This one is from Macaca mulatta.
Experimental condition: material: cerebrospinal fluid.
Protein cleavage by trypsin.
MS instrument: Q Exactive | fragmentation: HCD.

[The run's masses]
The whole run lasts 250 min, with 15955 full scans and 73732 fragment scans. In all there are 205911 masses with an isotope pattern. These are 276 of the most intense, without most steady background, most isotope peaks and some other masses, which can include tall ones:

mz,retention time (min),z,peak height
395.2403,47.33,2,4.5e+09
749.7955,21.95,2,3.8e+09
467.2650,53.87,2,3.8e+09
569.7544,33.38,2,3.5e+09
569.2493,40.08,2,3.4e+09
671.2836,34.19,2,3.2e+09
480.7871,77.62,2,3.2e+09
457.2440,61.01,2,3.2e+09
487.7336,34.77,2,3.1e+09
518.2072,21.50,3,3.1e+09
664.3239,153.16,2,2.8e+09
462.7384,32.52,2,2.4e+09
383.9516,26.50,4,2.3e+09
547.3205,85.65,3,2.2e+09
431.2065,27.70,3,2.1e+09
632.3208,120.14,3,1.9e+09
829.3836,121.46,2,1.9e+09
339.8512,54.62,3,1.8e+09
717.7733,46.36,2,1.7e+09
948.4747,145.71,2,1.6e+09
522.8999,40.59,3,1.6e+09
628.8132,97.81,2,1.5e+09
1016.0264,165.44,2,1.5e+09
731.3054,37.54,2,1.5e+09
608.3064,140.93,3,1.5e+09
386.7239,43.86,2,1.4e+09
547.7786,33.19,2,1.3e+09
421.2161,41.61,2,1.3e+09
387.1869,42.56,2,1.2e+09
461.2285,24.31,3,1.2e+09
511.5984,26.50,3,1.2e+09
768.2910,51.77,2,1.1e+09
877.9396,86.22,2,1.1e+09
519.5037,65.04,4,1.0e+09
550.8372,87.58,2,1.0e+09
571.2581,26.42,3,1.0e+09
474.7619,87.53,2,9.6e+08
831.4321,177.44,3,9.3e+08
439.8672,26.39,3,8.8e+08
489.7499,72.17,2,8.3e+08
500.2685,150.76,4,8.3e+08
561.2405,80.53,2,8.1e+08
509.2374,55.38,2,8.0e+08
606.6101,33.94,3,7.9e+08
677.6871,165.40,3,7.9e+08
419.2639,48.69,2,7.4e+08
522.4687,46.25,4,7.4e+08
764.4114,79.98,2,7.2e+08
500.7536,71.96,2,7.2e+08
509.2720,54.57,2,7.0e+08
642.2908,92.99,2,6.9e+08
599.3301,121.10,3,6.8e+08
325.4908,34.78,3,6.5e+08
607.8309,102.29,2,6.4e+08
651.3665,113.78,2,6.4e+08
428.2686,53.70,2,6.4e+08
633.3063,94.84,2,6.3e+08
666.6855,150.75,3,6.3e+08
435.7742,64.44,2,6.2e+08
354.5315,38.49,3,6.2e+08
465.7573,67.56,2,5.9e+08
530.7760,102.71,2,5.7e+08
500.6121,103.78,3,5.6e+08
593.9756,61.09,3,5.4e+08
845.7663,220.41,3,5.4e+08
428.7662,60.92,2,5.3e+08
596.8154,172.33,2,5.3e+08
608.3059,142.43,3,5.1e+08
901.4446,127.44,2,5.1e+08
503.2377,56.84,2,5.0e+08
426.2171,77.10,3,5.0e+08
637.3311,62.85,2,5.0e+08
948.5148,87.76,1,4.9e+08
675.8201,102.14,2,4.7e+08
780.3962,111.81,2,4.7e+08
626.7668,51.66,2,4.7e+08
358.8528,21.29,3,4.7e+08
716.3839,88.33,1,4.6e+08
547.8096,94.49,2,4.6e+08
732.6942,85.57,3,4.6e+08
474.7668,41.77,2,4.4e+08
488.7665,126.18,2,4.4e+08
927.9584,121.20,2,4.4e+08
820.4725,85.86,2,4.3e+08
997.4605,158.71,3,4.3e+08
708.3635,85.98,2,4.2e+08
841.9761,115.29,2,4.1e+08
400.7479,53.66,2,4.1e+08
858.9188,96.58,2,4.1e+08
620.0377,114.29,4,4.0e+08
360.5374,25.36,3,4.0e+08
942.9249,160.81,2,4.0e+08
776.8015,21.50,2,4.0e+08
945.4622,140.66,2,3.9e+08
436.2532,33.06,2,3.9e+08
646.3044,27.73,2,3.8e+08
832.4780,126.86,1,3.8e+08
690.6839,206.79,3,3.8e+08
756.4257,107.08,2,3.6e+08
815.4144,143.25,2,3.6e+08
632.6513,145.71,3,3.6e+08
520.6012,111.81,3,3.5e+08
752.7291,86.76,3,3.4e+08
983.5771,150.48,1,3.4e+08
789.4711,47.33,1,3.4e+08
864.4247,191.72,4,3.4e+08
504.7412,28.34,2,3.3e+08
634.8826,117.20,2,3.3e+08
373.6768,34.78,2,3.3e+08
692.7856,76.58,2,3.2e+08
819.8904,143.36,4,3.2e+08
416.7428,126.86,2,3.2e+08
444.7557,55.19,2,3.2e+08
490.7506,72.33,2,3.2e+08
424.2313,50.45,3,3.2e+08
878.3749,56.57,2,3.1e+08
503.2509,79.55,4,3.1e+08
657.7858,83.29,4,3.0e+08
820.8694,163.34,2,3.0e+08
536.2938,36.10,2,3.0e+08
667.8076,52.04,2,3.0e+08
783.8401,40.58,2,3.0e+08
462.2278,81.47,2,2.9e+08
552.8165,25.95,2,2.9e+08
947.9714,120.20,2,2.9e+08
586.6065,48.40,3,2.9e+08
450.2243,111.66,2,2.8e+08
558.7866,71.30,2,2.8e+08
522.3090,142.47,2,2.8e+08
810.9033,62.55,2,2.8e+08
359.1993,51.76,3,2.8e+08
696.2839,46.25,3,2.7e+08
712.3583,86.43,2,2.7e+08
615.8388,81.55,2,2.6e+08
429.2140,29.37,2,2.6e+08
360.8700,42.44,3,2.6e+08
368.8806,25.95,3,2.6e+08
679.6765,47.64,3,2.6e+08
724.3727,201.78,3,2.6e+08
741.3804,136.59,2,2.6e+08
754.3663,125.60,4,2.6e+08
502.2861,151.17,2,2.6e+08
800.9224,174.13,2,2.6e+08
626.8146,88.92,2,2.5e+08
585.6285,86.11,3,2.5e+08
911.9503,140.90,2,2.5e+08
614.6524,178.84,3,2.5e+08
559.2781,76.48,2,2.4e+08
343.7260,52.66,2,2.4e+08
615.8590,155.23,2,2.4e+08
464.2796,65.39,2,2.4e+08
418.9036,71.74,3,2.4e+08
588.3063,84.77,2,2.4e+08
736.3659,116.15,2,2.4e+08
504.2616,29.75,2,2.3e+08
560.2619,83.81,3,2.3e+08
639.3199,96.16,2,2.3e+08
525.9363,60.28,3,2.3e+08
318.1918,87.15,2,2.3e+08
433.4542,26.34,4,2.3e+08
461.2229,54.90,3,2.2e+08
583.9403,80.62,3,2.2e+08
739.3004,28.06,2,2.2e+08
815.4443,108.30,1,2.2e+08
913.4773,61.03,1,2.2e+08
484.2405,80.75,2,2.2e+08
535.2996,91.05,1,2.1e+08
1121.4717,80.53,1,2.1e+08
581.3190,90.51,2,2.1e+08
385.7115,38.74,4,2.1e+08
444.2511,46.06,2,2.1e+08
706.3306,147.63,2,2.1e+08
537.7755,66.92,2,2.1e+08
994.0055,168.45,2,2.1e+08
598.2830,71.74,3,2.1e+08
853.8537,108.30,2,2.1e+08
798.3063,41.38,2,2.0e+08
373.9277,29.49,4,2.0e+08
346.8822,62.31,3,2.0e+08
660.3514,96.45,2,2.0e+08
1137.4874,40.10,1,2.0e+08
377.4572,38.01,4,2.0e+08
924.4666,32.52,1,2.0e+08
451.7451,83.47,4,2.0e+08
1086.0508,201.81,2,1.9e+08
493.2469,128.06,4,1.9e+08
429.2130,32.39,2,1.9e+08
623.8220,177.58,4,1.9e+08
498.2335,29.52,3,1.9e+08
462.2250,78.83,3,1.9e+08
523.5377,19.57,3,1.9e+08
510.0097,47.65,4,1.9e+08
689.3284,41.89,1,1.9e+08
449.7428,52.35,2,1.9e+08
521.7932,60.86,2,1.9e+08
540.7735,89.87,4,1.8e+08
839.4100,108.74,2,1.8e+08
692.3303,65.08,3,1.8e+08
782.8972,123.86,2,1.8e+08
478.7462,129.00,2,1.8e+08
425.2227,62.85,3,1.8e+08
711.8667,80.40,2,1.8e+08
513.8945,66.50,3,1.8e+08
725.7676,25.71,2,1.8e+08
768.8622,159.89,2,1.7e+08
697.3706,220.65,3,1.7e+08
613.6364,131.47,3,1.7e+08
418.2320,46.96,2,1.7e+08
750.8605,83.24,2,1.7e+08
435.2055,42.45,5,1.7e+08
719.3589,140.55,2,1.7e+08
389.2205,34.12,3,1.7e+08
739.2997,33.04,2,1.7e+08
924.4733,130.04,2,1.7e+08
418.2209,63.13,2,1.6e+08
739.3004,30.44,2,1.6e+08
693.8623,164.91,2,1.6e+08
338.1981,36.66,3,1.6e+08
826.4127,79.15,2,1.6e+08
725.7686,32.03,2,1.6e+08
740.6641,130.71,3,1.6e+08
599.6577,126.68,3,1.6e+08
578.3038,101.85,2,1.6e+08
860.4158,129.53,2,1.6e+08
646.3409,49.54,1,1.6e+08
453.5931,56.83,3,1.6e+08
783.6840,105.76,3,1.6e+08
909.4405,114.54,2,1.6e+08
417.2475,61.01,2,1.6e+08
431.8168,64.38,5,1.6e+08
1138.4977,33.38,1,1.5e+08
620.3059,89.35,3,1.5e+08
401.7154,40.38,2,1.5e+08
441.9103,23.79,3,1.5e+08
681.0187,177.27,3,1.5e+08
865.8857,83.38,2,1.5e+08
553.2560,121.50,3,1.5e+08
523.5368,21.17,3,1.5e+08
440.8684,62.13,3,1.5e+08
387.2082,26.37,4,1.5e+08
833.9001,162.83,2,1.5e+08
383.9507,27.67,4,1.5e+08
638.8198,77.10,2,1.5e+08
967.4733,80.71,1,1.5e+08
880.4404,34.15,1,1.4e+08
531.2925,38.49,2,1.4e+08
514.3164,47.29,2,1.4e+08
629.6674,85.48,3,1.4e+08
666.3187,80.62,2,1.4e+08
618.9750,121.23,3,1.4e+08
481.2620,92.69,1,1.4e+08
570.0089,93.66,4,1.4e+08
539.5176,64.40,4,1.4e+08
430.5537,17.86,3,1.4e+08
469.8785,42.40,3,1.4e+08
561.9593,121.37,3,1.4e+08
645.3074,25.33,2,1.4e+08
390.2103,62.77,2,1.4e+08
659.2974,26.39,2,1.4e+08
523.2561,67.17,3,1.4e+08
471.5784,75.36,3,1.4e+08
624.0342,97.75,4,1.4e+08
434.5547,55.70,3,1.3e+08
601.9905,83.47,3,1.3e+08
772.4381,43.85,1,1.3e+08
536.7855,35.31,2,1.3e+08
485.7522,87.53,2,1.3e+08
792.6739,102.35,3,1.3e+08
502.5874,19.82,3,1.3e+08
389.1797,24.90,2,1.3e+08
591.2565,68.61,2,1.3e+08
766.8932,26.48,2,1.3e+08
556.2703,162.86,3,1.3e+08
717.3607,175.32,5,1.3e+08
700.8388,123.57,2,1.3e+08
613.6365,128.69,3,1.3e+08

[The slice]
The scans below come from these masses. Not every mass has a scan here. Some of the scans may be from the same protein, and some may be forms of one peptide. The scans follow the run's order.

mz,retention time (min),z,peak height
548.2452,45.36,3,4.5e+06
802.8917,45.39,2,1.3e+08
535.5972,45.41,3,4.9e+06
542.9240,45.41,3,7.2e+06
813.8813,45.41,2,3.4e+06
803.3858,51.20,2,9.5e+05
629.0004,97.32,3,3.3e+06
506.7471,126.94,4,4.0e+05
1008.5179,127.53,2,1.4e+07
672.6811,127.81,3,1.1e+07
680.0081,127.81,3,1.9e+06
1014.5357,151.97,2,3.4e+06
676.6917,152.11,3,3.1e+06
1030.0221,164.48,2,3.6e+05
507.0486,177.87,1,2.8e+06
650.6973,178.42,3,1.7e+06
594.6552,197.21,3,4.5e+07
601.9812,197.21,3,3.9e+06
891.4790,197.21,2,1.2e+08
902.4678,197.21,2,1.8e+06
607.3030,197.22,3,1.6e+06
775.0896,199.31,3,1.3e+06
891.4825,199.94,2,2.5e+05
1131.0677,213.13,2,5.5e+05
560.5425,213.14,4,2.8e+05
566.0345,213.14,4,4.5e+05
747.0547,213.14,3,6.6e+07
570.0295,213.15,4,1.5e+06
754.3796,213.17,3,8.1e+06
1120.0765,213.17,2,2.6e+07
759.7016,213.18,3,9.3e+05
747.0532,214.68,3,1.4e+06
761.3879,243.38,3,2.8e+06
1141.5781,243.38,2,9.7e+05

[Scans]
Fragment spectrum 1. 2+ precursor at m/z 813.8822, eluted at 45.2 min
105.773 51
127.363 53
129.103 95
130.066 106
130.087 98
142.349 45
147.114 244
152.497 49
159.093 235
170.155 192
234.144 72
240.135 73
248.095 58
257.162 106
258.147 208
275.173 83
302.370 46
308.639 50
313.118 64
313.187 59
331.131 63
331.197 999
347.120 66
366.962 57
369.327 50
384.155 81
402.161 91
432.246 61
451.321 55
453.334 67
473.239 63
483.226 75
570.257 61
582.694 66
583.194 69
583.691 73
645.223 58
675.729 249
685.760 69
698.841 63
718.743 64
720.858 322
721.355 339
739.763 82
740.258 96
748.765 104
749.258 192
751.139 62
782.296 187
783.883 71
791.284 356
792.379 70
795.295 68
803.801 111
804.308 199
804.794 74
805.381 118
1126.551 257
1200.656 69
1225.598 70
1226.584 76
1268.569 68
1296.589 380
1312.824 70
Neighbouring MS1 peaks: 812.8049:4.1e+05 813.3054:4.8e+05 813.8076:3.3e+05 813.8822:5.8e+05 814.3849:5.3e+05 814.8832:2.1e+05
Likeliest peptide: ADGSAVNAGVETTTPSK plus a sodium ion in place of a proton (+21.982 Da), site not determined [good]
Source protein: Ig-like domain-containing protein (F7DKI0)
Peak annotations:
- 331.197: y3
- 1296.589: b14
- 721.355: y15(2+) 13C
- 720.858: y15(2+)
- 1126.551: y11
- 147.114: y1
- 258.147: SAV internal
- 805.381: p-17(2+)
- 130.087: y1-17
- 129.103: y1-18
- 402.161: b5
- 384.155: b5-18
- 483.226: b6-18
- 240.135: SAV-18 internal
- 234.144: y2
- 1225.598: y12
- 313.118: b4-18
- 331.131: b4
- 432.246: y4
- 313.187: y3-18

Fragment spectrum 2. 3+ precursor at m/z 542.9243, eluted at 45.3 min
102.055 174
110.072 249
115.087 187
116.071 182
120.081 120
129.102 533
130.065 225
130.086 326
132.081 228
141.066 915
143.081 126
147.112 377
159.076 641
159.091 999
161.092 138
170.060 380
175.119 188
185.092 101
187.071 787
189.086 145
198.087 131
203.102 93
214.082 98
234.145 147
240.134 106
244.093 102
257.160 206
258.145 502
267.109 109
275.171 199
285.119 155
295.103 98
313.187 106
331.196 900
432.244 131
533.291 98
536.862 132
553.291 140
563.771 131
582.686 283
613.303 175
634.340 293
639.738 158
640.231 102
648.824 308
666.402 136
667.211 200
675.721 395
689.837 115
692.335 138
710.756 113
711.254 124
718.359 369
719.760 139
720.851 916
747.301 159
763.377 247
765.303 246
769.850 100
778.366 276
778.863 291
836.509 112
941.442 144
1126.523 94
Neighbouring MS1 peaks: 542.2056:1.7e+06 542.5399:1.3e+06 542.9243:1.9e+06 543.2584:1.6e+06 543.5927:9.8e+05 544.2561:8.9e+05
Same neutral mass and time as scan 1, whose y2, y3, y4 and y15(2+) are here too. So this is probably the same peptide, although on its own this scan gives no match.
Likeliest peptide: no confident match

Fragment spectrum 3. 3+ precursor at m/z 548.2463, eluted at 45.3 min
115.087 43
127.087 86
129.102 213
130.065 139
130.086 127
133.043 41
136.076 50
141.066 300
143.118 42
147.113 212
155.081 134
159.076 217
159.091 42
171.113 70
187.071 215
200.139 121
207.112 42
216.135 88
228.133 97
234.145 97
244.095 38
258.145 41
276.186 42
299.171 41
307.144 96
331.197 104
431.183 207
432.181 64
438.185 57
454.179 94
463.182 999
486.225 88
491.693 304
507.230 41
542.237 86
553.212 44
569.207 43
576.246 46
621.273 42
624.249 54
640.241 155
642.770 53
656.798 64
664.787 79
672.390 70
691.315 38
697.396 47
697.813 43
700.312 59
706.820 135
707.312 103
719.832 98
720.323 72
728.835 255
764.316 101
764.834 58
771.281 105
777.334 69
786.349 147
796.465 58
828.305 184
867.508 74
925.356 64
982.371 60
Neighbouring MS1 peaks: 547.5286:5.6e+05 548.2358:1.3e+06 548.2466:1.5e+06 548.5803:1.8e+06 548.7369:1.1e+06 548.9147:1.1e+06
Likeliest peptide: ADGSAVNAGVETTTPSK with a calcium ion in place of two protons (+37.947 Da); the site is not settled [tentative]
Source protein: Ig-like domain-containing protein (F7DKI0), if the peptide is right
Peak annotations:
- 728.835: y15(2+)
- 159.076: a2
- 187.071: b2
- 129.102: y1-18
- 147.113: y1
- 786.349: y16(2+)
- 130.086: y1-17
- 331.197: y3
- 719.832: y15-18(2+)
- 228.133: AGV internal
- 234.145: y2
- 216.135: y2-18
- 486.225: y15(3+)
- 542.237: p-18(3+)
- 720.323: y15-17(2+)
- 777.334: y16-18(2+)
- 656.798: y13(2+)
- 700.312: y14(2+)
- 258.145: y5-18(2+)
- 691.315: y14-18(2+)
- 244.095: b3

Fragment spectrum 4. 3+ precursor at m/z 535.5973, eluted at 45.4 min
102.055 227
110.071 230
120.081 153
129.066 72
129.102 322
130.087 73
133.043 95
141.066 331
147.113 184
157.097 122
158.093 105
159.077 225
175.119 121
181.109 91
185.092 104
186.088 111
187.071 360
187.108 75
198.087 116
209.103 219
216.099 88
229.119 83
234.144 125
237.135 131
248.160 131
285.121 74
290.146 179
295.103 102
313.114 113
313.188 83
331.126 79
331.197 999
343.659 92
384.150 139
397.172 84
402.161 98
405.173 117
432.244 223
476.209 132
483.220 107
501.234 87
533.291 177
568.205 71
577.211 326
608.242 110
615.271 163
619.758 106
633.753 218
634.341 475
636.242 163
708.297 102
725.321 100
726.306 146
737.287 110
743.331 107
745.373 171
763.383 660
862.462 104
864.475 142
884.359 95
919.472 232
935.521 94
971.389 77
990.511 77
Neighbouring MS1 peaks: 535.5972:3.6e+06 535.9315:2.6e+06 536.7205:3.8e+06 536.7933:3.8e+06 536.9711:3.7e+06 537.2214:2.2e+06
Against scan 1, this peptide measures about 21.98 Da lighter. Recurring here: scan 1's b4, b5, y1, y2, y3 and y4.
Likeliest peptide: ADGSAVNAGVETTTPSK [firm]
Source protein: Ig-like domain-containing protein (F7DKI0)
Peak annotations:
- 331.197: y3
- 763.383: y7
- 634.341: y6
- 187.071: b2
- 129.102: y1-18
- 919.472: y9
- 102.055: imm E
- 159.077: a2
- 432.244: y4
- 147.113: y1
- 533.291: y5
- 745.373: y7-18
- 615.271: b7
- 726.306: b9-17
- 384.150: b5-18
- 234.144: y2
- 157.097: y3-18(2+)
- 313.114: b4-18
- 186.088: NA internal
- 743.331: b9
- 483.220: b6-18
- 158.093: NA-28 internal
- 185.092: PS internal
- 725.321: b9-18
- 402.161: b5
- 216.099: a3
- 501.234: b6
- 229.119: VE internal
- 313.188: y3-18
- 331.126: b4
- 990.511: y10
- 130.087: y1-17
- 129.066: AG internal

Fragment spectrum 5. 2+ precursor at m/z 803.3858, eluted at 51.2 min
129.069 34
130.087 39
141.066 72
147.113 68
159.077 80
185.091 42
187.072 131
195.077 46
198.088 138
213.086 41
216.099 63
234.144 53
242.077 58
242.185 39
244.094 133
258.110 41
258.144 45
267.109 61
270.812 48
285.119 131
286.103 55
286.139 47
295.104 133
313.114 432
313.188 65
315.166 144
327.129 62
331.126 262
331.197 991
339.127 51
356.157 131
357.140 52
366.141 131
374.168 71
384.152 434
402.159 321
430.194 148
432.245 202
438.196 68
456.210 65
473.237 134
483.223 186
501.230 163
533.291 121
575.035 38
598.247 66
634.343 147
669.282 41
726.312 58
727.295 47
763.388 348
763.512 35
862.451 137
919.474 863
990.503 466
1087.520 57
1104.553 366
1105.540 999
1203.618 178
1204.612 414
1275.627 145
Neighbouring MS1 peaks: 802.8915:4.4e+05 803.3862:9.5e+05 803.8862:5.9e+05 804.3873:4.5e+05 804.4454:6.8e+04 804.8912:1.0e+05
Against scan 4, this peptide measures about 0.99 Da heavier. Shared peaks include that scan's y2, y3, y4, y5, y6, y7, y9 and y10.
Likeliest peptide: ADGSAVN[Deamidated]AGVETTTPSK [firm]
Source protein: Ig-like domain-containing protein (F7DKI0)
Peak annotations:
- 1105.540: y11
- 331.197: y3
- 919.474: y9
- 990.503: y10
- 384.152: b5-18
- 313.114: b4-18
- 1204.612: y12
- 763.388: y7
- 402.159: b5
- 331.126: b4
- 432.245: y4
- 483.223: b6-18
- 501.230: b6
- 634.343: y6
- 1275.627: y13
- 315.166: GSAV internal
- 862.451: y8
- 473.237: a6
- 244.094: b3
- 187.072: b2
- 533.291: y5
- 159.077: a2
- 374.168: a5
- 147.113: y1
- 598.247: b7-18
- 313.188: y3-18
- 216.099: a3
- 726.312: b9-18
- 1087.520: y11-18
- 234.144: y2
- 286.139: AVN[Deamidated] internal
- 727.295: b9-17
- 258.144: SAV internal
- 185.091: PS internal
- 669.282: b8-18
- 130.087: y1-17

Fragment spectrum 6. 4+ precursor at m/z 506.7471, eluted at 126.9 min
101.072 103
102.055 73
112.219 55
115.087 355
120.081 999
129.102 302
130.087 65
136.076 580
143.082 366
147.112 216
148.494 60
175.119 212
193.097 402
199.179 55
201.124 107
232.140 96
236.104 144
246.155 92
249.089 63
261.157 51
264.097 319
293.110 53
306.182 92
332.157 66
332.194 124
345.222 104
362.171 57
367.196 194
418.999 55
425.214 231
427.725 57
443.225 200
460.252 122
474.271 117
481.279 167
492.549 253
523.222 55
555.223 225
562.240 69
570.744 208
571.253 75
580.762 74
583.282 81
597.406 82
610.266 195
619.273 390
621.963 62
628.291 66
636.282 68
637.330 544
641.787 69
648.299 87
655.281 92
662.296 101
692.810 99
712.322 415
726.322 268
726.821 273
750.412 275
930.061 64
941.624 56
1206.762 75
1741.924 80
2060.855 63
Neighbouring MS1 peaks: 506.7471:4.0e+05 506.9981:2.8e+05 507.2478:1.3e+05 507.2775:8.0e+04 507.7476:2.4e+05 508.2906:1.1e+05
Likeliest peptide: AAPSVTLFPPSSEELQANK and a calcium ion in place of two protons (+37.947 Da), position not fixed by the fragments [tentative]
Source protein: a variant or close relative of Ig-like domain-containing protein (F7DKI0), if the peptide is right
Peak annotations:
- 120.081: imm F
- 619.273: y11(2+)
- 143.082: b2
- 115.087: a2
- 129.102: y1-18
- 147.112: y1
- 570.744: y10(2+)
- 443.225: y4-17
- 610.266: y11-18(2+)
- 332.194: y3
- 460.252: y4
- 101.072: imm Q
- 692.810: y12(2+)
- 102.055: imm E
- 562.240: y10-17(2+)
- 130.087: y1-17
- 261.157: y2

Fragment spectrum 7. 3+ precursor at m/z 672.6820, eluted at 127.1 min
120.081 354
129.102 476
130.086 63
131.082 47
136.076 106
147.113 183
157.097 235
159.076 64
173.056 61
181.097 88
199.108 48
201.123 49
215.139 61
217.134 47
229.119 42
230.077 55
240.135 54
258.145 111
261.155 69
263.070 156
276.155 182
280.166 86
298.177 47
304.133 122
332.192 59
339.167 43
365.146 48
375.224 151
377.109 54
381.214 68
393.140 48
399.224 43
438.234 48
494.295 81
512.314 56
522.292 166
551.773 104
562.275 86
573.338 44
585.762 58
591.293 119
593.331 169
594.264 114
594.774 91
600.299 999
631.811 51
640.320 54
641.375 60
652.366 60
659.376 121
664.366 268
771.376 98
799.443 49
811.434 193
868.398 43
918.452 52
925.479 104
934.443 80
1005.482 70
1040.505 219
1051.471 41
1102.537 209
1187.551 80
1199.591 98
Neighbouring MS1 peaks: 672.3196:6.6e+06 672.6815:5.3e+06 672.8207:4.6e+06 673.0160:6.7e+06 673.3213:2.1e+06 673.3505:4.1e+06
Likeliest peptide: ASPTVTLFPPSSEELQANK [fair] / ATPSVTLFPPSSEELQANK [speculative]
Another sequence also explains some of the peaks.
Source protein: Ig-like domain-containing protein (F7DKI0), if the peptide is right
Peak annotations (first sequence):
- 600.299: y11(2+)
- 129.102: y1-18
- 120.081: imm F
- 1102.537: y10
- 147.113: y1
- 659.376: PTVTLF internal
- 591.293: y11-18(2+)
- 551.773: y10(2+)
- 1199.591: y11
- 280.166: PTV-18 internal
- 1005.482: y9
- 261.155: y2
- 159.076: b2
- 130.086: y1-17
- 652.366: b7-18
- 332.192: y3
- 918.452: y8
- 438.234: b5-18
- 131.082: y2(2+)
- 298.177: PTV internal
- 573.338: y5
- 399.224: PTVT internal
- 339.167: b4-18

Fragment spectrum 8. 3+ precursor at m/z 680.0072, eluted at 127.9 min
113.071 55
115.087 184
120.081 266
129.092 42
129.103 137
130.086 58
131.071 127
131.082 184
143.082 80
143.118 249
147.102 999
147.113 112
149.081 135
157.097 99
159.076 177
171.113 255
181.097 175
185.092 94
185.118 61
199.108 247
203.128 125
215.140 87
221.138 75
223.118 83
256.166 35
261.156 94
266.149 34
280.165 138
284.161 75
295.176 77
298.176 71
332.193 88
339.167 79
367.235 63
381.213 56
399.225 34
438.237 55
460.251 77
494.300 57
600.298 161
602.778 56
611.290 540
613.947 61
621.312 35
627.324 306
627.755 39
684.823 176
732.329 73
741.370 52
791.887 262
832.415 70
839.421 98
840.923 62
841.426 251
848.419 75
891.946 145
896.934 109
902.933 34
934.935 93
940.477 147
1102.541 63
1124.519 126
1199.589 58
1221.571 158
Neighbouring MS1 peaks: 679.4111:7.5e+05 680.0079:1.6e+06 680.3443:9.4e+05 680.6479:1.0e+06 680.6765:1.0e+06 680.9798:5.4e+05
Likeliest peptide: ASPTVTLFPPSSEELQANK with a sodium ion in place of a proton (+21.982 Da); the site is not settled [good]
Source protein: Ig-like domain-containing protein (F7DKI0)
Peak annotations:
- 611.290: y11(2+)
- 120.081: imm F
- 791.887: y14(2+)
- 841.426: y15(2+)
- 131.082: y2(2+)
- 159.076: b2
- 684.823: y12(2+)
- 1221.571: y11
- 940.477: y17(2+)
- 891.946: y16(2+)
- 280.165: PTV-18 internal
- 129.103: y1-18
- 1124.519: y10
- 147.113: y1
- 261.156: y2
- 332.193: y3
- 339.167: b4-18
- 460.251: y4
- 298.176: PTV internal
- 832.415: y15-18(2+)
- 130.086: y1-17
- 602.778: y11-17(2+)
- 438.237: b5-18
- 741.370: y13(2+)
- 399.225: PTVT internal

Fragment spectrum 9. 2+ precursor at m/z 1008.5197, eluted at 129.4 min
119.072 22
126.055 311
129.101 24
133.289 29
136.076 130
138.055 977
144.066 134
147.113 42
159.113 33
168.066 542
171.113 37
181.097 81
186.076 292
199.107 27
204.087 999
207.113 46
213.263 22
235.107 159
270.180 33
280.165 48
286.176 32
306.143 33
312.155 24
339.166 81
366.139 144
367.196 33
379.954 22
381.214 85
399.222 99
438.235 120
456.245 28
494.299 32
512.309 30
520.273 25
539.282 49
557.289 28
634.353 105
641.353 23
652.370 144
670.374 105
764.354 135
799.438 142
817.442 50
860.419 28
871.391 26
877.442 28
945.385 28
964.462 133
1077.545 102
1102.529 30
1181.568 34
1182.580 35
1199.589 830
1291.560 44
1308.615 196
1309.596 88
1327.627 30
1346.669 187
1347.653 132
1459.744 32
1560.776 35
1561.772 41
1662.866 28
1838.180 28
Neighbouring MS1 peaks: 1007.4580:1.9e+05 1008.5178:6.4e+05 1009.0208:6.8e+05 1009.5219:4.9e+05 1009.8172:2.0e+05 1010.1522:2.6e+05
Likeliest peptide: ATPSVTLFPPSSEELQANK [tentative] / ASPTVTLFPPSSEELQANK [speculative]
Another sequence also explains some of the peaks.
Peak annotations (first sequence):
- 1199.589: y11
- 1346.669: y12
- 652.370: b7-18
- 799.438: b8-18
- 438.235: b5-18
- 670.374: b7
- 339.166: b4-18
- 817.442: b8
- 539.282: b6-18
- 147.113: y1
- 1561.772: y14 13C
- 1182.580: y11-17
- 1560.776: y14
- 1181.568: y11-18
- 1459.744: y13
- 1102.529: y10
- 456.245: b5
- 557.289: b6
- 129.101: y1-18

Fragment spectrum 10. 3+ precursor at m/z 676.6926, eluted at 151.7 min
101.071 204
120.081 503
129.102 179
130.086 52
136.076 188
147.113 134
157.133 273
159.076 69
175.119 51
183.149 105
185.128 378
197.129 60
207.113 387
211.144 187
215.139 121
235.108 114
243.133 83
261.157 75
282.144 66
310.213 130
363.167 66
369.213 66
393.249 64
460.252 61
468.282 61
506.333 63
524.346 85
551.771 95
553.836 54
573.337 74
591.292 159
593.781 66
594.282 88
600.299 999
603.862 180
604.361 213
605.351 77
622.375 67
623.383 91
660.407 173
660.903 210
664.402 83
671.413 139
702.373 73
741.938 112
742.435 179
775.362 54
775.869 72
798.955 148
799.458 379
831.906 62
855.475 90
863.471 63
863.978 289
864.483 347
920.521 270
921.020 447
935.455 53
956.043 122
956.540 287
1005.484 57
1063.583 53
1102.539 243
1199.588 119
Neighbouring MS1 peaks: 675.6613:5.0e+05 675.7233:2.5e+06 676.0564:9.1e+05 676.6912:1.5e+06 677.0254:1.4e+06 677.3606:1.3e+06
Likeliest peptide: ASPLVTLFPPSSEELQANK [firm]
Source protein: a variant or close relative of Ig-like domain-containing protein (F7DKI0)
Peak annotations:
- 600.299: y11(2+)
- 120.081: imm F
- 1102.539: y10
- 101.071: imm Q
- 129.102: y1-18
- 591.292: y11-18(2+)
- 671.413: PLVTLF internal
- 147.113: y1
- 310.213: PLV internal
- 1199.588: y11
- 551.771: y10(2+)
- 524.346: PLVTL internal
- 664.402: b7-18
- 261.157: y2
- 573.337: y5
- 702.373: y6
- 159.076: b2
- 369.213: b4
- 282.144: PPS internal
- 468.282: b5
- 460.252: y4
- 1005.484: y9
- 130.086: y1-17

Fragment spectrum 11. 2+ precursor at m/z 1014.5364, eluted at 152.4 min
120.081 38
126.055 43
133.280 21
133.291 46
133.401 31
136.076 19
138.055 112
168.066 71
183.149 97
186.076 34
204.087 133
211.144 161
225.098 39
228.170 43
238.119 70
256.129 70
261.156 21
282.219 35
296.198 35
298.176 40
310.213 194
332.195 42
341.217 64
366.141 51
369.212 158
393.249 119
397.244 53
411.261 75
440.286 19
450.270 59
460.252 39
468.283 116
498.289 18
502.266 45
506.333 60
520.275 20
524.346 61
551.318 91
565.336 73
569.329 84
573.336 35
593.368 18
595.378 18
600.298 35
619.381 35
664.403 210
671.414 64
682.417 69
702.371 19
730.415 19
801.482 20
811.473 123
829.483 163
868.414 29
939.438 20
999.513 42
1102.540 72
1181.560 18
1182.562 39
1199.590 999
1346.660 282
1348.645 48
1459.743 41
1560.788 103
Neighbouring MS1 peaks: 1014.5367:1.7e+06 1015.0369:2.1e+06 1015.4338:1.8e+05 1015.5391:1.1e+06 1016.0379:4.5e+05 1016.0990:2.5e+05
The same neutral mass as scan 10, in a different charge state. Shared peaks include that scan's b5, y2, y4, y5, y6, y10, y11 and y11(2+).
Likeliest peptide: ASPLVTLFPPSSEELQANK [firm]
Source protein: a variant or close relative of Ig-like domain-containing protein (F7DKI0)
Peak annotations:
- 1199.590: y11
- 1346.660: y12
- 664.403: b7-18
- 310.213: PLV internal
- 829.483: b8
- 211.144: PL internal
- 369.212: b4
- 811.473: b8-18
- 468.283: b5
- 1560.788: y14
- 183.149: PL-28 internal
- 551.318: b6-18
- 569.329: b6
- 411.261: PLVT internal
- 1102.540: y10
- 256.129: b3
- 238.119: b3-18
- 682.417: b7
- 341.217: a4
- 671.414: PLVTLF internal
- 524.346: PLVTL internal
- 450.270: b5-18
- 397.244: SPLV internal
- 332.195: y3
- 1459.743: y13
- 298.176: SPL internal
- 1182.562: y11-17
- 460.252: y4
- 120.081: imm F
- 600.298: y11(2+)
- 573.336: y5
- 261.156: y2
- 801.482: a8
- 702.371: y6
- 440.286: a5

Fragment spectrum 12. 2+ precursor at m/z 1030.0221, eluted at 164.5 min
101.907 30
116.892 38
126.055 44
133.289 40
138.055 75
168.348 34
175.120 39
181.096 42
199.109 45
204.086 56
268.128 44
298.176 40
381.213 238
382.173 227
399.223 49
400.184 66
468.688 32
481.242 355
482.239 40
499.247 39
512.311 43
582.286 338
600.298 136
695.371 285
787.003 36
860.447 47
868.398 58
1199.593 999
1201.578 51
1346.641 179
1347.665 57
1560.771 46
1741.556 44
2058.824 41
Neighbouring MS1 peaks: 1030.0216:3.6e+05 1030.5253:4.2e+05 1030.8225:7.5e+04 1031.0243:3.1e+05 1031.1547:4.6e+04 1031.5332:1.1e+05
Likeliest peptide: [Carbamyl]-ASPTVTLFPPSSEELQANK [tentative]
Source protein: Ig-like domain-containing protein (F7DKI0), if the peptide is right
Peak annotations:
- 1199.593: y11
- 481.242: b5-18
- 582.286: b6-18
- 695.371: b7-18
- 382.173: b4-18
- 1346.641: y12
- 600.298: b6
- 400.184: b4
- 399.223: PTVT internal
- 860.447: b8
- 1560.771: y14
- 199.109: PT internal
- 181.096: PT-18 internal
- 298.176: PTV internal
- 499.247: b5

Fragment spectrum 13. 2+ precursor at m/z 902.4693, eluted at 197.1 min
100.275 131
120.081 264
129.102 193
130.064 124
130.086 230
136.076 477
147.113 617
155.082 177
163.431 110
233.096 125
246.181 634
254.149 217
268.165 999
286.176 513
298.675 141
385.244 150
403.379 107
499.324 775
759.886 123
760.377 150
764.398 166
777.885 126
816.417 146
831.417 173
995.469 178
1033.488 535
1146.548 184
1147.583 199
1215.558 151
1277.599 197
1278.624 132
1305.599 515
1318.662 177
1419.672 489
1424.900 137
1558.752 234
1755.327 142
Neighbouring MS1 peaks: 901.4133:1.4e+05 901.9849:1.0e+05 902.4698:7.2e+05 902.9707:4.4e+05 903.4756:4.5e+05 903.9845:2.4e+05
Likeliest peptide: ATLVC[Carbamidomethyl]LISDFYPGVVK with a sodium ion in place of a proton (+21.982 Da) (unlocalised) [good]
Source protein: Ig-like domain-containing protein (F7DKI0)
Peak annotations:
- 268.165: b3-18
- 499.324: y5
- 246.181: y2
- 147.113: y1
- 1033.488: y9
- 1305.599: b11
- 286.176: b3
- 1419.672: y12
- 136.076: imm Y
- 120.081: imm F
- 1558.752: b14
- 130.086: y1-17
- 254.149: PGV internal
- 129.102: y1-18
- 995.469: b9
- 155.082: b2-18
- 385.244: b4
- 816.417: y14(2+)
- 759.886: y13(2+)

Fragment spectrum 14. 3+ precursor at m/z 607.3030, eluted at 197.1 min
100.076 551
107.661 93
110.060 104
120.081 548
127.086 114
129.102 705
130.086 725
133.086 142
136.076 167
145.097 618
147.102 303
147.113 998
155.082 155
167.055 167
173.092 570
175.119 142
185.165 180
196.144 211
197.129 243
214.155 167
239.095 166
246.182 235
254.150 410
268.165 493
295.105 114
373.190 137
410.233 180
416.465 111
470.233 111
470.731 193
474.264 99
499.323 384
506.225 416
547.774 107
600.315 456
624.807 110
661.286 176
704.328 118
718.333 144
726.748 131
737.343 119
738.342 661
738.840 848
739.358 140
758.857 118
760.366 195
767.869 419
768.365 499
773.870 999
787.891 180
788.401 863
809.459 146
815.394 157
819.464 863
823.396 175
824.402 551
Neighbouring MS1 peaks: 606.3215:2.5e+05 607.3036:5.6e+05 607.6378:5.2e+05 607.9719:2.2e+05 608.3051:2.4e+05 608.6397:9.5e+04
Likeliest peptide: ATLVC[Carbamidomethyl]LISDFYPGVVK with a calcium ion in place of two protons (+37.947 Da) (unlocalised) [tentative]
Source protein: Ig-like domain-containing protein (F7DKI0), if the peptide is right
Peak annotations:
- 147.113: y1
- 130.086: y1-17
- 129.102: y1-18
- 145.097: a2
- 173.092: b2
- 120.081: imm F
- 768.365: y13(2+) 13C
- 268.165: b3-18
- 767.869: y13(2+)
- 254.150: PGV internal
- 499.323: y5
- 246.182: y2
- 136.076: imm Y
- 155.082: b2-18
- 809.459: y7
- 718.333: y12(2+)
- 373.190: LVC[Carbamidomethyl] internal
- 758.857: y13-18(2+)

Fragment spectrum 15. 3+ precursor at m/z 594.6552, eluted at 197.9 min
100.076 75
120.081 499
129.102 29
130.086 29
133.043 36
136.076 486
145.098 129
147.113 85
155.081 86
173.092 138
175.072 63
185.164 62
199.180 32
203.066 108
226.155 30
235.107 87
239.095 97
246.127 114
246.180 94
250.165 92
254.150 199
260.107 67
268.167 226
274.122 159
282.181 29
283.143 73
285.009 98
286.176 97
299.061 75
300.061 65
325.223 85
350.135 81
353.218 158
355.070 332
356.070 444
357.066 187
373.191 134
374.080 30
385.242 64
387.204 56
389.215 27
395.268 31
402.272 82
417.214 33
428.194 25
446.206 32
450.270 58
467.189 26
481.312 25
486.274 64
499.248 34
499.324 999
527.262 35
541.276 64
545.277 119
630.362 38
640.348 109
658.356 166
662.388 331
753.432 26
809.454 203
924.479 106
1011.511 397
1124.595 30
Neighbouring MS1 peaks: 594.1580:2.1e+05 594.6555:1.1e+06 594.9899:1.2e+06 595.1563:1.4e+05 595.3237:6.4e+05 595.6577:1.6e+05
Compared with scan 13, this peptide measures about 21.98 Da lighter. The peaks in common include scan 13's b3, b4, y1, y2 and y5. Shifted by that mass: that scan's y9 to 1011.511.
Likeliest peptide: ATLVC[Carbamidomethyl]LISDFYPGVVK [firm]
Source protein: Ig-like domain-containing protein (F7DKI0)
Peak annotations:
- 499.324: y5
- 120.081: imm F
- 136.076: imm Y
- 1011.511: y9
- 662.388: y6
- 268.167: b3-18
- 809.454: y7
- 254.150: PGV internal
- 658.356: b6
- 274.122: C[Carbamidomethyl]L internal
- 353.218: PGVV internal
- 173.092: b2
- 373.191: LVC[Carbamidomethyl] internal
- 145.098: a2
- 545.277: b5
- 246.127: C[Carbamidomethyl]L-28 internal
- 640.348: b6-18
- 203.066: SD internal
- 924.479: y8
- 286.176: b3
- 246.180: y2
- 250.165: y5(2+)
- 155.081: b2-18
- 147.113: y1
- 402.272: y4
- 350.135: SDF internal
- 260.107: VC[Carbamidomethyl] internal
- 486.274: LVC[Carbamidomethyl]L internal
- 385.242: b4
- 175.072: SD-28 internal
- 387.204: C[Carbamidomethyl]LI internal
- 630.362: a6
- 133.043: imm C(cam)
- 527.262: b5-18
- 417.214: YPGV internal
- 1124.595: y10
- 130.086: y1-17
- 129.102: y1-18
- 753.432: b7-18

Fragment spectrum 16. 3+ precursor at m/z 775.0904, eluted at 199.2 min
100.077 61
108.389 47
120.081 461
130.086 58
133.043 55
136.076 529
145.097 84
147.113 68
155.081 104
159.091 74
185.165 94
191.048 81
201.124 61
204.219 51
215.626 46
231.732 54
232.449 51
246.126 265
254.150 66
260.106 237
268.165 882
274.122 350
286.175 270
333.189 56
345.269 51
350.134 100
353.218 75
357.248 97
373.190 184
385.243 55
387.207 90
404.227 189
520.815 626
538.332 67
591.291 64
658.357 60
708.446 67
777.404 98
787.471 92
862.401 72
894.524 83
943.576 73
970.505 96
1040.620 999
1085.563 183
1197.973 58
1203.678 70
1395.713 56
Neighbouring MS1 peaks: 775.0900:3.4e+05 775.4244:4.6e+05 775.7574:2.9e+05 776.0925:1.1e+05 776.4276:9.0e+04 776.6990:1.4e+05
Relative to scan 15, the neutral mass is about 541.31 Da heavier. Shared peaks include scan 15's b3, b4, b6 and y1. Shifted by that mass, divided by the ion's charge: scan 15's y2 to 787.471 (y6 here), y4 to 943.576 (y8 here), y5 to 1040.620 (y9 here), y5(2+) to 520.815 (y9(2+) here), y6 to 1203.678 (y10 here).
Likeliest peptide: ATLVC[Carbamidomethyl]LISDFYPGVVK[Carbamidomethyl]VAWK [fair]
Source protein: Ig-like domain-containing protein (F7DKI0), if the peptide is right
Peak annotations:
- 1040.620: y9
- 268.165: b3-18
- 520.815: y9(2+)
- 136.076: imm Y
- 120.081: imm F
- 274.122: C[Carbamidomethyl]L internal
- 286.175: b3
- 246.126: C[Carbamidomethyl]L-28 internal
- 260.106: VC[Carbamidomethyl] internal
- 404.227: y3
- 373.190: LVC[Carbamidomethyl] internal
- 155.081: b2-18
- 350.134: SDF internal
- 357.248: a4
- 787.471: y6
- 387.207: y3-17
- 145.097: a2
- 353.218: PGVV internal
- 159.091: imm W
- 943.576: y8
- 1203.678: y10
- 147.113: y1
- 538.332: PGVVK[Carbamidomethyl] internal
- 254.150: PGV internal
- 201.124: IS internal
- 658.357: b6
- 130.086: y1-17
- 333.189: y2
- 385.243: b4
- 133.043: imm C(cam)

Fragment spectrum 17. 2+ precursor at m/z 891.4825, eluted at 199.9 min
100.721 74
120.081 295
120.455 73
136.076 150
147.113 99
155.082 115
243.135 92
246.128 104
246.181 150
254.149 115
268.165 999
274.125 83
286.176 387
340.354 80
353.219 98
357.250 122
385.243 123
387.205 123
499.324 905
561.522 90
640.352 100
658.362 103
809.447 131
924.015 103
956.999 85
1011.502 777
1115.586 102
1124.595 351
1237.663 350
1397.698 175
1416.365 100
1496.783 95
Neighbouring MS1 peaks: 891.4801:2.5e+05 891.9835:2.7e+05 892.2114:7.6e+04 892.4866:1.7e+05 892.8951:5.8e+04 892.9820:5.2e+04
Same neutral mass as scan 15, at another charge, but 2 min later. The peaks in common include scan 15's b4, b6, y1, y2, y5, y7, y9 and y10.
Likeliest peptide: ATLVC[Carbamidomethyl]LISDFYPGVVK [firm]
Source protein: Ig-like domain-containing protein (F7DKI0)
Peak annotations:
- 268.165: b3-18
- 499.324: y5
- 1011.502: y9
- 286.176: b3
- 1124.595: y10
- 1237.663: y11
- 120.081: imm F
- 1397.698: y12
- 136.076: imm Y
- 246.181: y2
- 809.447: y7
- 387.205: C[Carbamidomethyl]LI internal
- 385.243: b4
- 357.250: a4
- 254.149: PGV internal
- 155.082: b2-18
- 658.362: b6
- 640.352: b6-18
- 147.113: y1
- 353.219: PGVV internal
- 1496.783: y13

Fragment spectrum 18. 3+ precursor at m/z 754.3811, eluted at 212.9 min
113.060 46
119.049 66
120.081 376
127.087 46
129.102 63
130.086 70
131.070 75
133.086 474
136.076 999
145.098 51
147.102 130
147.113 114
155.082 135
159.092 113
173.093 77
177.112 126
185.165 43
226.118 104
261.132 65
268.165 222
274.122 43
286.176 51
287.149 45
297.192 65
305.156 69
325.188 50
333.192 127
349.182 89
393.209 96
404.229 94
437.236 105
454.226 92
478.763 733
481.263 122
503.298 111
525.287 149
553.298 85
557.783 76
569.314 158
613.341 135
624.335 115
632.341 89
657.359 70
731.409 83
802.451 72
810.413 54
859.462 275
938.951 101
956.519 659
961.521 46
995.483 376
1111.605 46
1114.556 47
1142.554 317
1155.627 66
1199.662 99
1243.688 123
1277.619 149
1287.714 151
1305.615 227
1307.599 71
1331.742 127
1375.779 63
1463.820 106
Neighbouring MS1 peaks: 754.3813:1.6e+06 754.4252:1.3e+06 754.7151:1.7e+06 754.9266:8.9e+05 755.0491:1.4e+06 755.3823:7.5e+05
Likeliest peptide: ATLVC[Carbamidomethyl]LISDFYPGAVEVAWK, carrying a sodium ion in place of a proton (+21.982 Da) at an undetermined site [good]
Source protein: a variant or close relative of Ig-like domain-containing protein (F7DKI0)
Peak annotations:
- 136.076: imm Y
- 478.763: y9(2+)
- 956.519: y9
- 120.081: imm F
- 995.483: b9
- 1142.554: b10
- 859.462: y8
- 1305.615: b11
- 268.165: b3-18
- 1277.619: a11
- 155.082: b2-18
- 333.192: y2
- 147.113: y1
- 159.092: imm W
- 503.298: y4
- 226.118: PGA internal
- 938.951: y16(2+)
- 393.209: y7-17(2+)
- 404.229: y3
- 632.341: y5
- 553.298: PGAVEV internal
- 731.409: y6
- 173.093: b2
- 802.451: y7
- 130.086: y1-17
- 129.102: y1-18
- 145.098: a2
- 286.176: b3
- 325.188: PGAV internal
- 1114.556: a10
- 274.122: C[Carbamidomethyl]L internal

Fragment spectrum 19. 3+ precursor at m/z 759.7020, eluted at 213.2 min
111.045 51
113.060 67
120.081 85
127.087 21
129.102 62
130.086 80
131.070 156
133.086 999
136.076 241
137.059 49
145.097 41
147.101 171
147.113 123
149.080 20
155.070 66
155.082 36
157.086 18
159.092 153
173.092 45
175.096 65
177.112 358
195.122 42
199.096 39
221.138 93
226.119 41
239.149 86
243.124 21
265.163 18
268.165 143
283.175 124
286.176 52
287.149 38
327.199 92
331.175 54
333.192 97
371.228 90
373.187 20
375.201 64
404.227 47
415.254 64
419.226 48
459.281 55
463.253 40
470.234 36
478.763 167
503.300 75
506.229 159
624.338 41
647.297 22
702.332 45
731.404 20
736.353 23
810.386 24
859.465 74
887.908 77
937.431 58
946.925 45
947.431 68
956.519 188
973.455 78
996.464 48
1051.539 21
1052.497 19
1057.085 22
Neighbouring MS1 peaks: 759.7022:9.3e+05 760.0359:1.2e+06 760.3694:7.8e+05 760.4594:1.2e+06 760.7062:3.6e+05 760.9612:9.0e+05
Relative to scan 18, the neutral mass is about 15.96 Da heavier. Shared peaks include that scan's y1, y2, y3, y4, y6, y8, y9 and y9(2+). Moved by the same mass, divided by the ion's charge: that scan's y16(2+) to 946.925.
Likeliest peptide: ATLVC[Carbamidomethyl]LISDFYPGAVEVAWK with a calcium ion in place of two protons (+37.947 Da); the site is not settled [good]
Source protein: a variant or close relative of Ig-like domain-containing protein (F7DKI0)
Peak annotations:
- 136.076: imm Y
- 956.519: y9
- 478.763: y9(2+)
- 159.092: imm W
- 268.165: b3-18
- 147.113: y1
- 333.192: y2
- 120.081: imm F
- 130.086: y1-17
- 503.300: y4
- 859.465: y8
- 947.431: y16(2+) 13C
- 129.102: y1-18
- 286.176: b3
- 996.464: y17(2+)
- 404.227: y3
- 173.092: b2
- 946.925: y16(2+)
- 226.119: PGA internal
- 145.097: a2
- 155.082: b2-18
- 731.404: y6
- 373.187: LVC[Carbamidomethyl] internal

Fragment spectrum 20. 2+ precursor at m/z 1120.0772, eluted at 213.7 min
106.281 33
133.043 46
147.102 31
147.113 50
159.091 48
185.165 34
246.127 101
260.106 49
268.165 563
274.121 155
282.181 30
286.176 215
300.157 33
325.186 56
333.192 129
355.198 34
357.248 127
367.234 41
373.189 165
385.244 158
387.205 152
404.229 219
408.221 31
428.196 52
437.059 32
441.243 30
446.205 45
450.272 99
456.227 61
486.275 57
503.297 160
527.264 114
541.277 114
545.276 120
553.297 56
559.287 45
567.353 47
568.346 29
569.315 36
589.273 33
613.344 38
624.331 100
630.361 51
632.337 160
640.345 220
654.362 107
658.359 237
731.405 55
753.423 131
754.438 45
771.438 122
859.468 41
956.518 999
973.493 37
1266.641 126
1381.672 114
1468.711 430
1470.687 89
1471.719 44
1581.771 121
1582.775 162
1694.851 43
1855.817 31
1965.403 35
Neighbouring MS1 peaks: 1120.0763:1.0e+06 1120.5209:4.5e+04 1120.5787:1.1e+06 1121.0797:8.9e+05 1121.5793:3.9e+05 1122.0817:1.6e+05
Relative to scan 18, the neutral mass is about 21.98 Da lighter. Shared peaks include that scan's y1, y2, y3, y4, y5, y6, y8 and y9. Moved by the same mass: scan 18's b9 to 973.493.
Likeliest peptide: ATLVC[Carbamidomethyl]LISDFYPGAVEVAWK [firm]
Source protein: a variant or close relative of Ig-like domain-containing protein (F7DKI0)
Peak annotations:
- 956.518: y9
- 268.165: b3-18
- 1468.711: y13
- 658.359: b6
- 640.345: b6-18
- 404.229: y3
- 286.176: b3
- 373.189: LVC[Carbamidomethyl] internal
- 1582.775: y14 13C
- 632.337: y5
- 503.297: y4
- 385.244: b4
- 274.121: C[Carbamidomethyl]L internal
- 387.205: y3-17
- 753.423: b7-18
- 333.192: y2
- 357.248: a4
- 1266.641: y11
- 771.438: b7
- 1581.771: y14
- 545.276: b5
- 1381.672: y12
- 527.264: b5-18
- 246.127: C[Carbamidomethyl]L-28 internal
- 486.275: y4-17
- 553.297: PGAVEV internal
- 325.186: PGAV internal
- 731.405: y6
- 630.361: a6
- 147.113: y1
- 260.106: VC[Carbamidomethyl] internal
- 159.091: imm W
- 133.043: imm C(cam)
- 1694.851: y15
- 859.468: y8
- 367.234: b4-18
- 973.493: b9
- 300.157: AVE internal

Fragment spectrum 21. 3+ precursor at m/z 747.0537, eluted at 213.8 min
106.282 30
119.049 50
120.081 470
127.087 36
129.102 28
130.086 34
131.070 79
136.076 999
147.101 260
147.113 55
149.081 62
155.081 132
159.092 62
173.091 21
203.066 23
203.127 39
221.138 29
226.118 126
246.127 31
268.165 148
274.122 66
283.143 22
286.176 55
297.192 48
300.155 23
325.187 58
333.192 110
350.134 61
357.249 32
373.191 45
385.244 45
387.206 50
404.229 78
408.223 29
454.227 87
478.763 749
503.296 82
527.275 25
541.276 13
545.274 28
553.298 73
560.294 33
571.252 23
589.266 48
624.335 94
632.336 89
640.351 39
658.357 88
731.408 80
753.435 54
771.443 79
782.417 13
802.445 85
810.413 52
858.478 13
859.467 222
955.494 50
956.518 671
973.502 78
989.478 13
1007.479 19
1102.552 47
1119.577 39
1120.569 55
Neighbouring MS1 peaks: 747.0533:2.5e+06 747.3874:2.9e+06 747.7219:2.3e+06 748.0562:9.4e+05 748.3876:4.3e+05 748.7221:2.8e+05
Same neutral mass as scan 20, in a different charge state and at about the same time. Shared peaks include that scan's y1, y2, y3, y4, y5, y6, y8 and y9.
Likeliest peptide: ATLVC[Carbamidomethyl]LISDFYPGAVEVAWK [firm]
Source protein: a variant or close relative of Ig-like domain-containing protein (F7DKI0)
Peak annotations:
- 136.076: imm Y
- 478.763: y9(2+)
- 956.518: y9
- 120.081: imm F
- 859.467: y8
- 268.165: b3-18
- 155.081: b2-18
- 226.118: PGA internal
- 333.192: y2
- 632.336: y5
- 658.357: b6
- 454.227: PGAVE internal
- 802.445: y7
- 503.296: y4
- 731.408: y6
- 771.443: b7
- 404.229: y3
- 973.502: b9
- 553.298: PGAVEV internal
- 274.122: C[Carbamidomethyl]L internal
- 159.092: imm W
- 350.134: SDF internal
- 325.187: PGAV internal
- 286.176: b3
- 147.113: y1
- 1120.569: b10
- 753.435: b7-18
- 955.494: b9-18
- 387.206: y3-17
- 1102.552: b10-18
- 385.244: b4
- 373.191: LVC[Carbamidomethyl] internal
- 640.351: b6-18
- 1119.577: y10
- 130.086: y1-17
- 560.294: y10(2+)
- 357.249: a4
- 246.127: C[Carbamidomethyl]L-28 internal
- 545.274: b5
- 129.102: y1-18
- 203.066: SD internal
- 300.155: AVE internal
- 173.091: b2
- 858.478: b8

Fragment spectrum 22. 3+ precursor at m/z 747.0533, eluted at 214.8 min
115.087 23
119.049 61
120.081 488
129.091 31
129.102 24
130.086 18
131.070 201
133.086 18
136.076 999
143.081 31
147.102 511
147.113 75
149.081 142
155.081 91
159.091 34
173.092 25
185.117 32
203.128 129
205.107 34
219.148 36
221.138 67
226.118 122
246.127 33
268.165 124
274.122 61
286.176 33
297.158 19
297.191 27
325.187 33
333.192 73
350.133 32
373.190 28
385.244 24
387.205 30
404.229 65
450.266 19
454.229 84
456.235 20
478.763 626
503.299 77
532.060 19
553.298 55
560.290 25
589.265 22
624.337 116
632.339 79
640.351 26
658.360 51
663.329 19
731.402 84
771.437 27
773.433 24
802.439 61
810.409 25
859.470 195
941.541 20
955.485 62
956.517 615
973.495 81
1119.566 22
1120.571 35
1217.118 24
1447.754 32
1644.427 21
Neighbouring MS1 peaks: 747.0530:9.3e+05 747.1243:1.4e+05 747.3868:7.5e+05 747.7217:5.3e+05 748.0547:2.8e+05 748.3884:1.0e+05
Same precursor as scan 21. Shared peaks include scan 21's y5, y6, y7, y8, y9, y9(2+), y10 and y10(2+).
Likeliest peptide: ATLVC[Carbamidomethyl]LISDFYPGAVEVAWK [firm]
Source protein: a variant or close relative of Ig-like domain-containing protein (F7DKI0)
Peak annotations:
- 136.076: imm Y
- 478.763: y9(2+)
- 956.517: y9
- 120.081: imm F
- 859.470: y8
- 268.165: b3-18
- 226.118: PGA internal
- 155.081: b2-18
- 454.229: PGAVE internal
- 731.402: y6
- 973.495: b9
- 632.339: y5
- 503.299: y4
- 147.113: y1
- 333.192: y2
- 404.229: y3
- 955.485: b9-18
- 802.439: y7
- 274.122: C[Carbamidomethyl]L internal
- 553.298: PGAVEV internal
- 658.360: b6
- 1120.571: b10
- 159.091: imm W
- 286.176: b3
- 246.127: C[Carbamidomethyl]L-28 internal
- 325.187: PGAV internal
- 350.133: SDF internal
- 387.205: y3-17
- 373.190: LVC[Carbamidomethyl] internal
- 771.437: b7
- 640.351: b6-18
- 560.290: y10(2+)
- 173.092: b2
- 385.244: b4
- 129.102: y1-18
- 1119.566: y10
- 130.086: y1-17

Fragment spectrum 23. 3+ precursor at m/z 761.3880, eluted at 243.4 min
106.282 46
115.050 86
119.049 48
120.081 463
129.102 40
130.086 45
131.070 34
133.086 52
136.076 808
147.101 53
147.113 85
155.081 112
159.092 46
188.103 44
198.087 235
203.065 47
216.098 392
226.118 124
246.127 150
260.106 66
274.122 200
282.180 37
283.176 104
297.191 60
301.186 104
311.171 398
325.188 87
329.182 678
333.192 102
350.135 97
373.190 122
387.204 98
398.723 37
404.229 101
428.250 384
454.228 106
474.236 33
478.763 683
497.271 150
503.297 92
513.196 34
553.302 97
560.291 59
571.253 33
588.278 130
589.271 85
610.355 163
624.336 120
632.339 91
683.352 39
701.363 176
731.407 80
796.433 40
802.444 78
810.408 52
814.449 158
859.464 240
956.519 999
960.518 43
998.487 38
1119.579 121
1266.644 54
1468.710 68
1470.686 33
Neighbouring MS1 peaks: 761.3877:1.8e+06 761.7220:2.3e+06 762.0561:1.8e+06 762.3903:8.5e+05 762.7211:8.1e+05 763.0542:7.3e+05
Relative to scan 20, this peptide measures about 43.00 Da heavier. Recurring here: that scan's y3, y4, y5, y6, y8, y9, y11 and y13. Moved by the same mass: that scan's b3 to 329.182, b4 to 428.250, b5 to 588.278, b6 to 701.363, b7 to 814.449.
Likeliest peptide: [Carbamyl]-ATLVC[Carbamidomethyl]LISDFYPGAVEVAWK [good]
Source protein: a variant or close relative of Ig-like domain-containing protein (F7DKI0)
Peak annotations:
- 956.519: y9
- 136.076: imm Y
- 478.763: y9(2+)
- 329.182: b3
- 120.081: imm F
- 311.171: b3-18
- 216.098: b2
- 428.250: b4
- 859.464: y8
- 198.087: b2-18
- 274.122: C[Carbamidomethyl]L internal
- 701.363: b6
- 814.449: b7
- 246.127: C[Carbamidomethyl]L-28 internal
- 588.278: b5
- 226.118: PGA internal
- 373.190: LVC[Carbamidomethyl] internal
- 1119.579: y10
- 155.081: PG internal
- 454.228: PGAVE internal
- 301.186: a3
- 333.192: y2
- 404.229: y3
- 387.204: y3-17
- 350.135: SDF internal
- 503.297: y4
- 632.339: y5
- 325.188: PGAV internal
- 115.050: b1
- 147.113: y1
- 731.407: y6
- 802.444: y7
- 1468.710: y13
- 260.106: VC[Carbamidomethyl] internal
- 560.291: y10(2+)
- 1266.644: y11
- 203.065: SD internal
- 159.092: imm W
- 130.086: y1-17
- 188.103: a2
- 796.433: b7-18
- 129.102: y1-18
- 683.352: b6-18
- 998.487: b9-18
- 513.196: SDFY internal
- 474.236: TLVC[Carbamidomethyl] internal

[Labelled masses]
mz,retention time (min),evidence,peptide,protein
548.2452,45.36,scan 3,"ADGSAVNAGVETTTPSK, carrying a calcium ion in place of two protons (+37.947 Da) at an undetermined site (only a guess)","Ig-like domain-containing protein (F7DKI0), if the peptide is right"
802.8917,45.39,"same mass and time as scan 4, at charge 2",ADGSAVNAGVETTTPSK,Ig-like domain-containing protein (F7DKI0)
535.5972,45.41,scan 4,ADGSAVNAGVETTTPSK,Ig-like domain-containing protein (F7DKI0)
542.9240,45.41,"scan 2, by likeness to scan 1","ADGSAVNAGVETTTPSK and a sodium ion in place of a proton (+21.982 Da), position not fixed by the fragments",Ig-like domain-containing protein (F7DKI0)
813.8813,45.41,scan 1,"ADGSAVNAGVETTTPSK, carrying a sodium ion in place of a proton (+21.982 Da) at an undetermined site",Ig-like domain-containing protein (F7DKI0)
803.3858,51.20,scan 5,ADGSAVN[Deamidated]AGVETTTPSK,Ig-like domain-containing protein (F7DKI0)
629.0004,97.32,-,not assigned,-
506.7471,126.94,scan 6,AAPSVTLFPPSSEELQANK + a calcium ion in place of two protons (+37.947 Da) (site open) (only a guess),"a variant or close relative of Ig-like domain-containing protein (F7DKI0), if the peptide is right"
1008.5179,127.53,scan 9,ATPSVTLFPPSSEELQANK (uncertain),-
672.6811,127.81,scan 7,ASPTVTLFPPSSEELQANK (uncertain),"Ig-like domain-containing protein (F7DKI0), if the peptide is right"
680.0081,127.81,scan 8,"ASPTVTLFPPSSEELQANK, carrying a sodium ion in place of a proton (+21.982 Da) at an undetermined site",Ig-like domain-containing protein (F7DKI0)
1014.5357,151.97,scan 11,ASPLVTLFPPSSEELQANK,a variant or close relative of Ig-like domain-containing protein (F7DKI0)
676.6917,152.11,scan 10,ASPLVTLFPPSSEELQANK,a variant or close relative of Ig-like domain-containing protein (F7DKI0)
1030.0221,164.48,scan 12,[Carbamyl]-ASPTVTLFPPSSEELQANK (only a guess),"Ig-like domain-containing protein (F7DKI0), if the peptide is right"
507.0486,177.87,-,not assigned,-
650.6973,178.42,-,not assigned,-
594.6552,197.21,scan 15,ATLVC[Carbamidomethyl]LISDFYPGVVK,Ig-like domain-containing protein (F7DKI0)
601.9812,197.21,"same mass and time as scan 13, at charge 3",ATLVC[Carbamidomethyl]LISDFYPGVVK with a sodium ion in place of a proton (+21.982 Da); the site is not settled,Ig-like domain-containing protein (F7DKI0)
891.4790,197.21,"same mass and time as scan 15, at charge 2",ATLVC[Carbamidomethyl]LISDFYPGVVK,Ig-like domain-containing protein (F7DKI0)
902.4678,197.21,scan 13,"ATLVC[Carbamidomethyl]LISDFYPGVVK and a sodium ion in place of a proton (+21.982 Da), position not fixed by the fragments",Ig-like domain-containing protein (F7DKI0)
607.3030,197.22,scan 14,ATLVC[Carbamidomethyl]LISDFYPGVVK + a calcium ion in place of two protons (+37.947 Da) (site open) (only a guess),"Ig-like domain-containing protein (F7DKI0), if the peptide is right"
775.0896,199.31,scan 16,ATLVC[Carbamidomethyl]LISDFYPGVVK[Carbamidomethyl]VAWK (uncertain),"Ig-like domain-containing protein (F7DKI0), if the peptide is right"
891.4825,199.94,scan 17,ATLVC[Carbamidomethyl]LISDFYPGVVK,Ig-like domain-containing protein (F7DKI0)
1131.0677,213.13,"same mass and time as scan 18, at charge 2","ATLVC[Carbamidomethyl]LISDFYPGAVEVAWK, carrying a sodium ion in place of a proton (+21.982 Da) at an undetermined site",a variant or close relative of Ig-like domain-containing protein (F7DKI0)
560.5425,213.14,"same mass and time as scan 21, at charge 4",ATLVC[Carbamidomethyl]LISDFYPGAVEVAWK,a variant or close relative of Ig-like domain-containing protein (F7DKI0)
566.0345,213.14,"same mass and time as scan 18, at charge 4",ATLVC[Carbamidomethyl]LISDFYPGAVEVAWK with a sodium ion in place of a proton (+21.982 Da); the site is not settled,a variant or close relative of Ig-like domain-containing protein (F7DKI0)
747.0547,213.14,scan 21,ATLVC[Carbamidomethyl]LISDFYPGAVEVAWK,a variant or close relative of Ig-like domain-containing protein (F7DKI0)
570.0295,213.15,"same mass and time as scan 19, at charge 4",ATLVC[Carbamidomethyl]LISDFYPGAVEVAWK + a calcium ion in place of two protons (+37.947 Da) (site open),a variant or close relative of Ig-like domain-containing protein (F7DKI0)
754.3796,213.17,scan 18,ATLVC[Carbamidomethyl]LISDFYPGAVEVAWK with a sodium ion in place of a proton (+21.982 Da); the site is not settled,a variant or close relative of Ig-like domain-containing protein (F7DKI0)
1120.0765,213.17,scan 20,ATLVC[Carbamidomethyl]LISDFYPGAVEVAWK,a variant or close relative of Ig-like domain-containing protein (F7DKI0)
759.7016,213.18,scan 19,ATLVC[Carbamidomethyl]LISDFYPGAVEVAWK with a calcium ion in place of two protons (+37.947 Da) (unlocalised),a variant or close relative of Ig-like domain-containing protein (F7DKI0)
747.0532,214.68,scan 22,ATLVC[Carbamidomethyl]LISDFYPGAVEVAWK,a variant or close relative of Ig-like domain-containing protein (F7DKI0)
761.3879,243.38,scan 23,[Carbamyl]-ATLVC[Carbamidomethyl]LISDFYPGAVEVAWK,a variant or close relative of Ig-like domain-containing protein (F7DKI0)
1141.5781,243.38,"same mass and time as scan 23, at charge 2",[Carbamyl]-ATLVC[Carbamidomethyl]LISDFYPGAVEVAWK,a variant or close relative of Ig-like domain-containing protein (F7DKI0)

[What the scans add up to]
- Scans 1, 4, 5, 8, 10, 11, 13, 15, 17, 18, 19, 20, 21, 22 and 23: 5 peptides of Ig-like domain-containing protein (F7DKI0) or of its close relatives. Scans 3, 6, 7, 12, 14 and 16 may belong here too.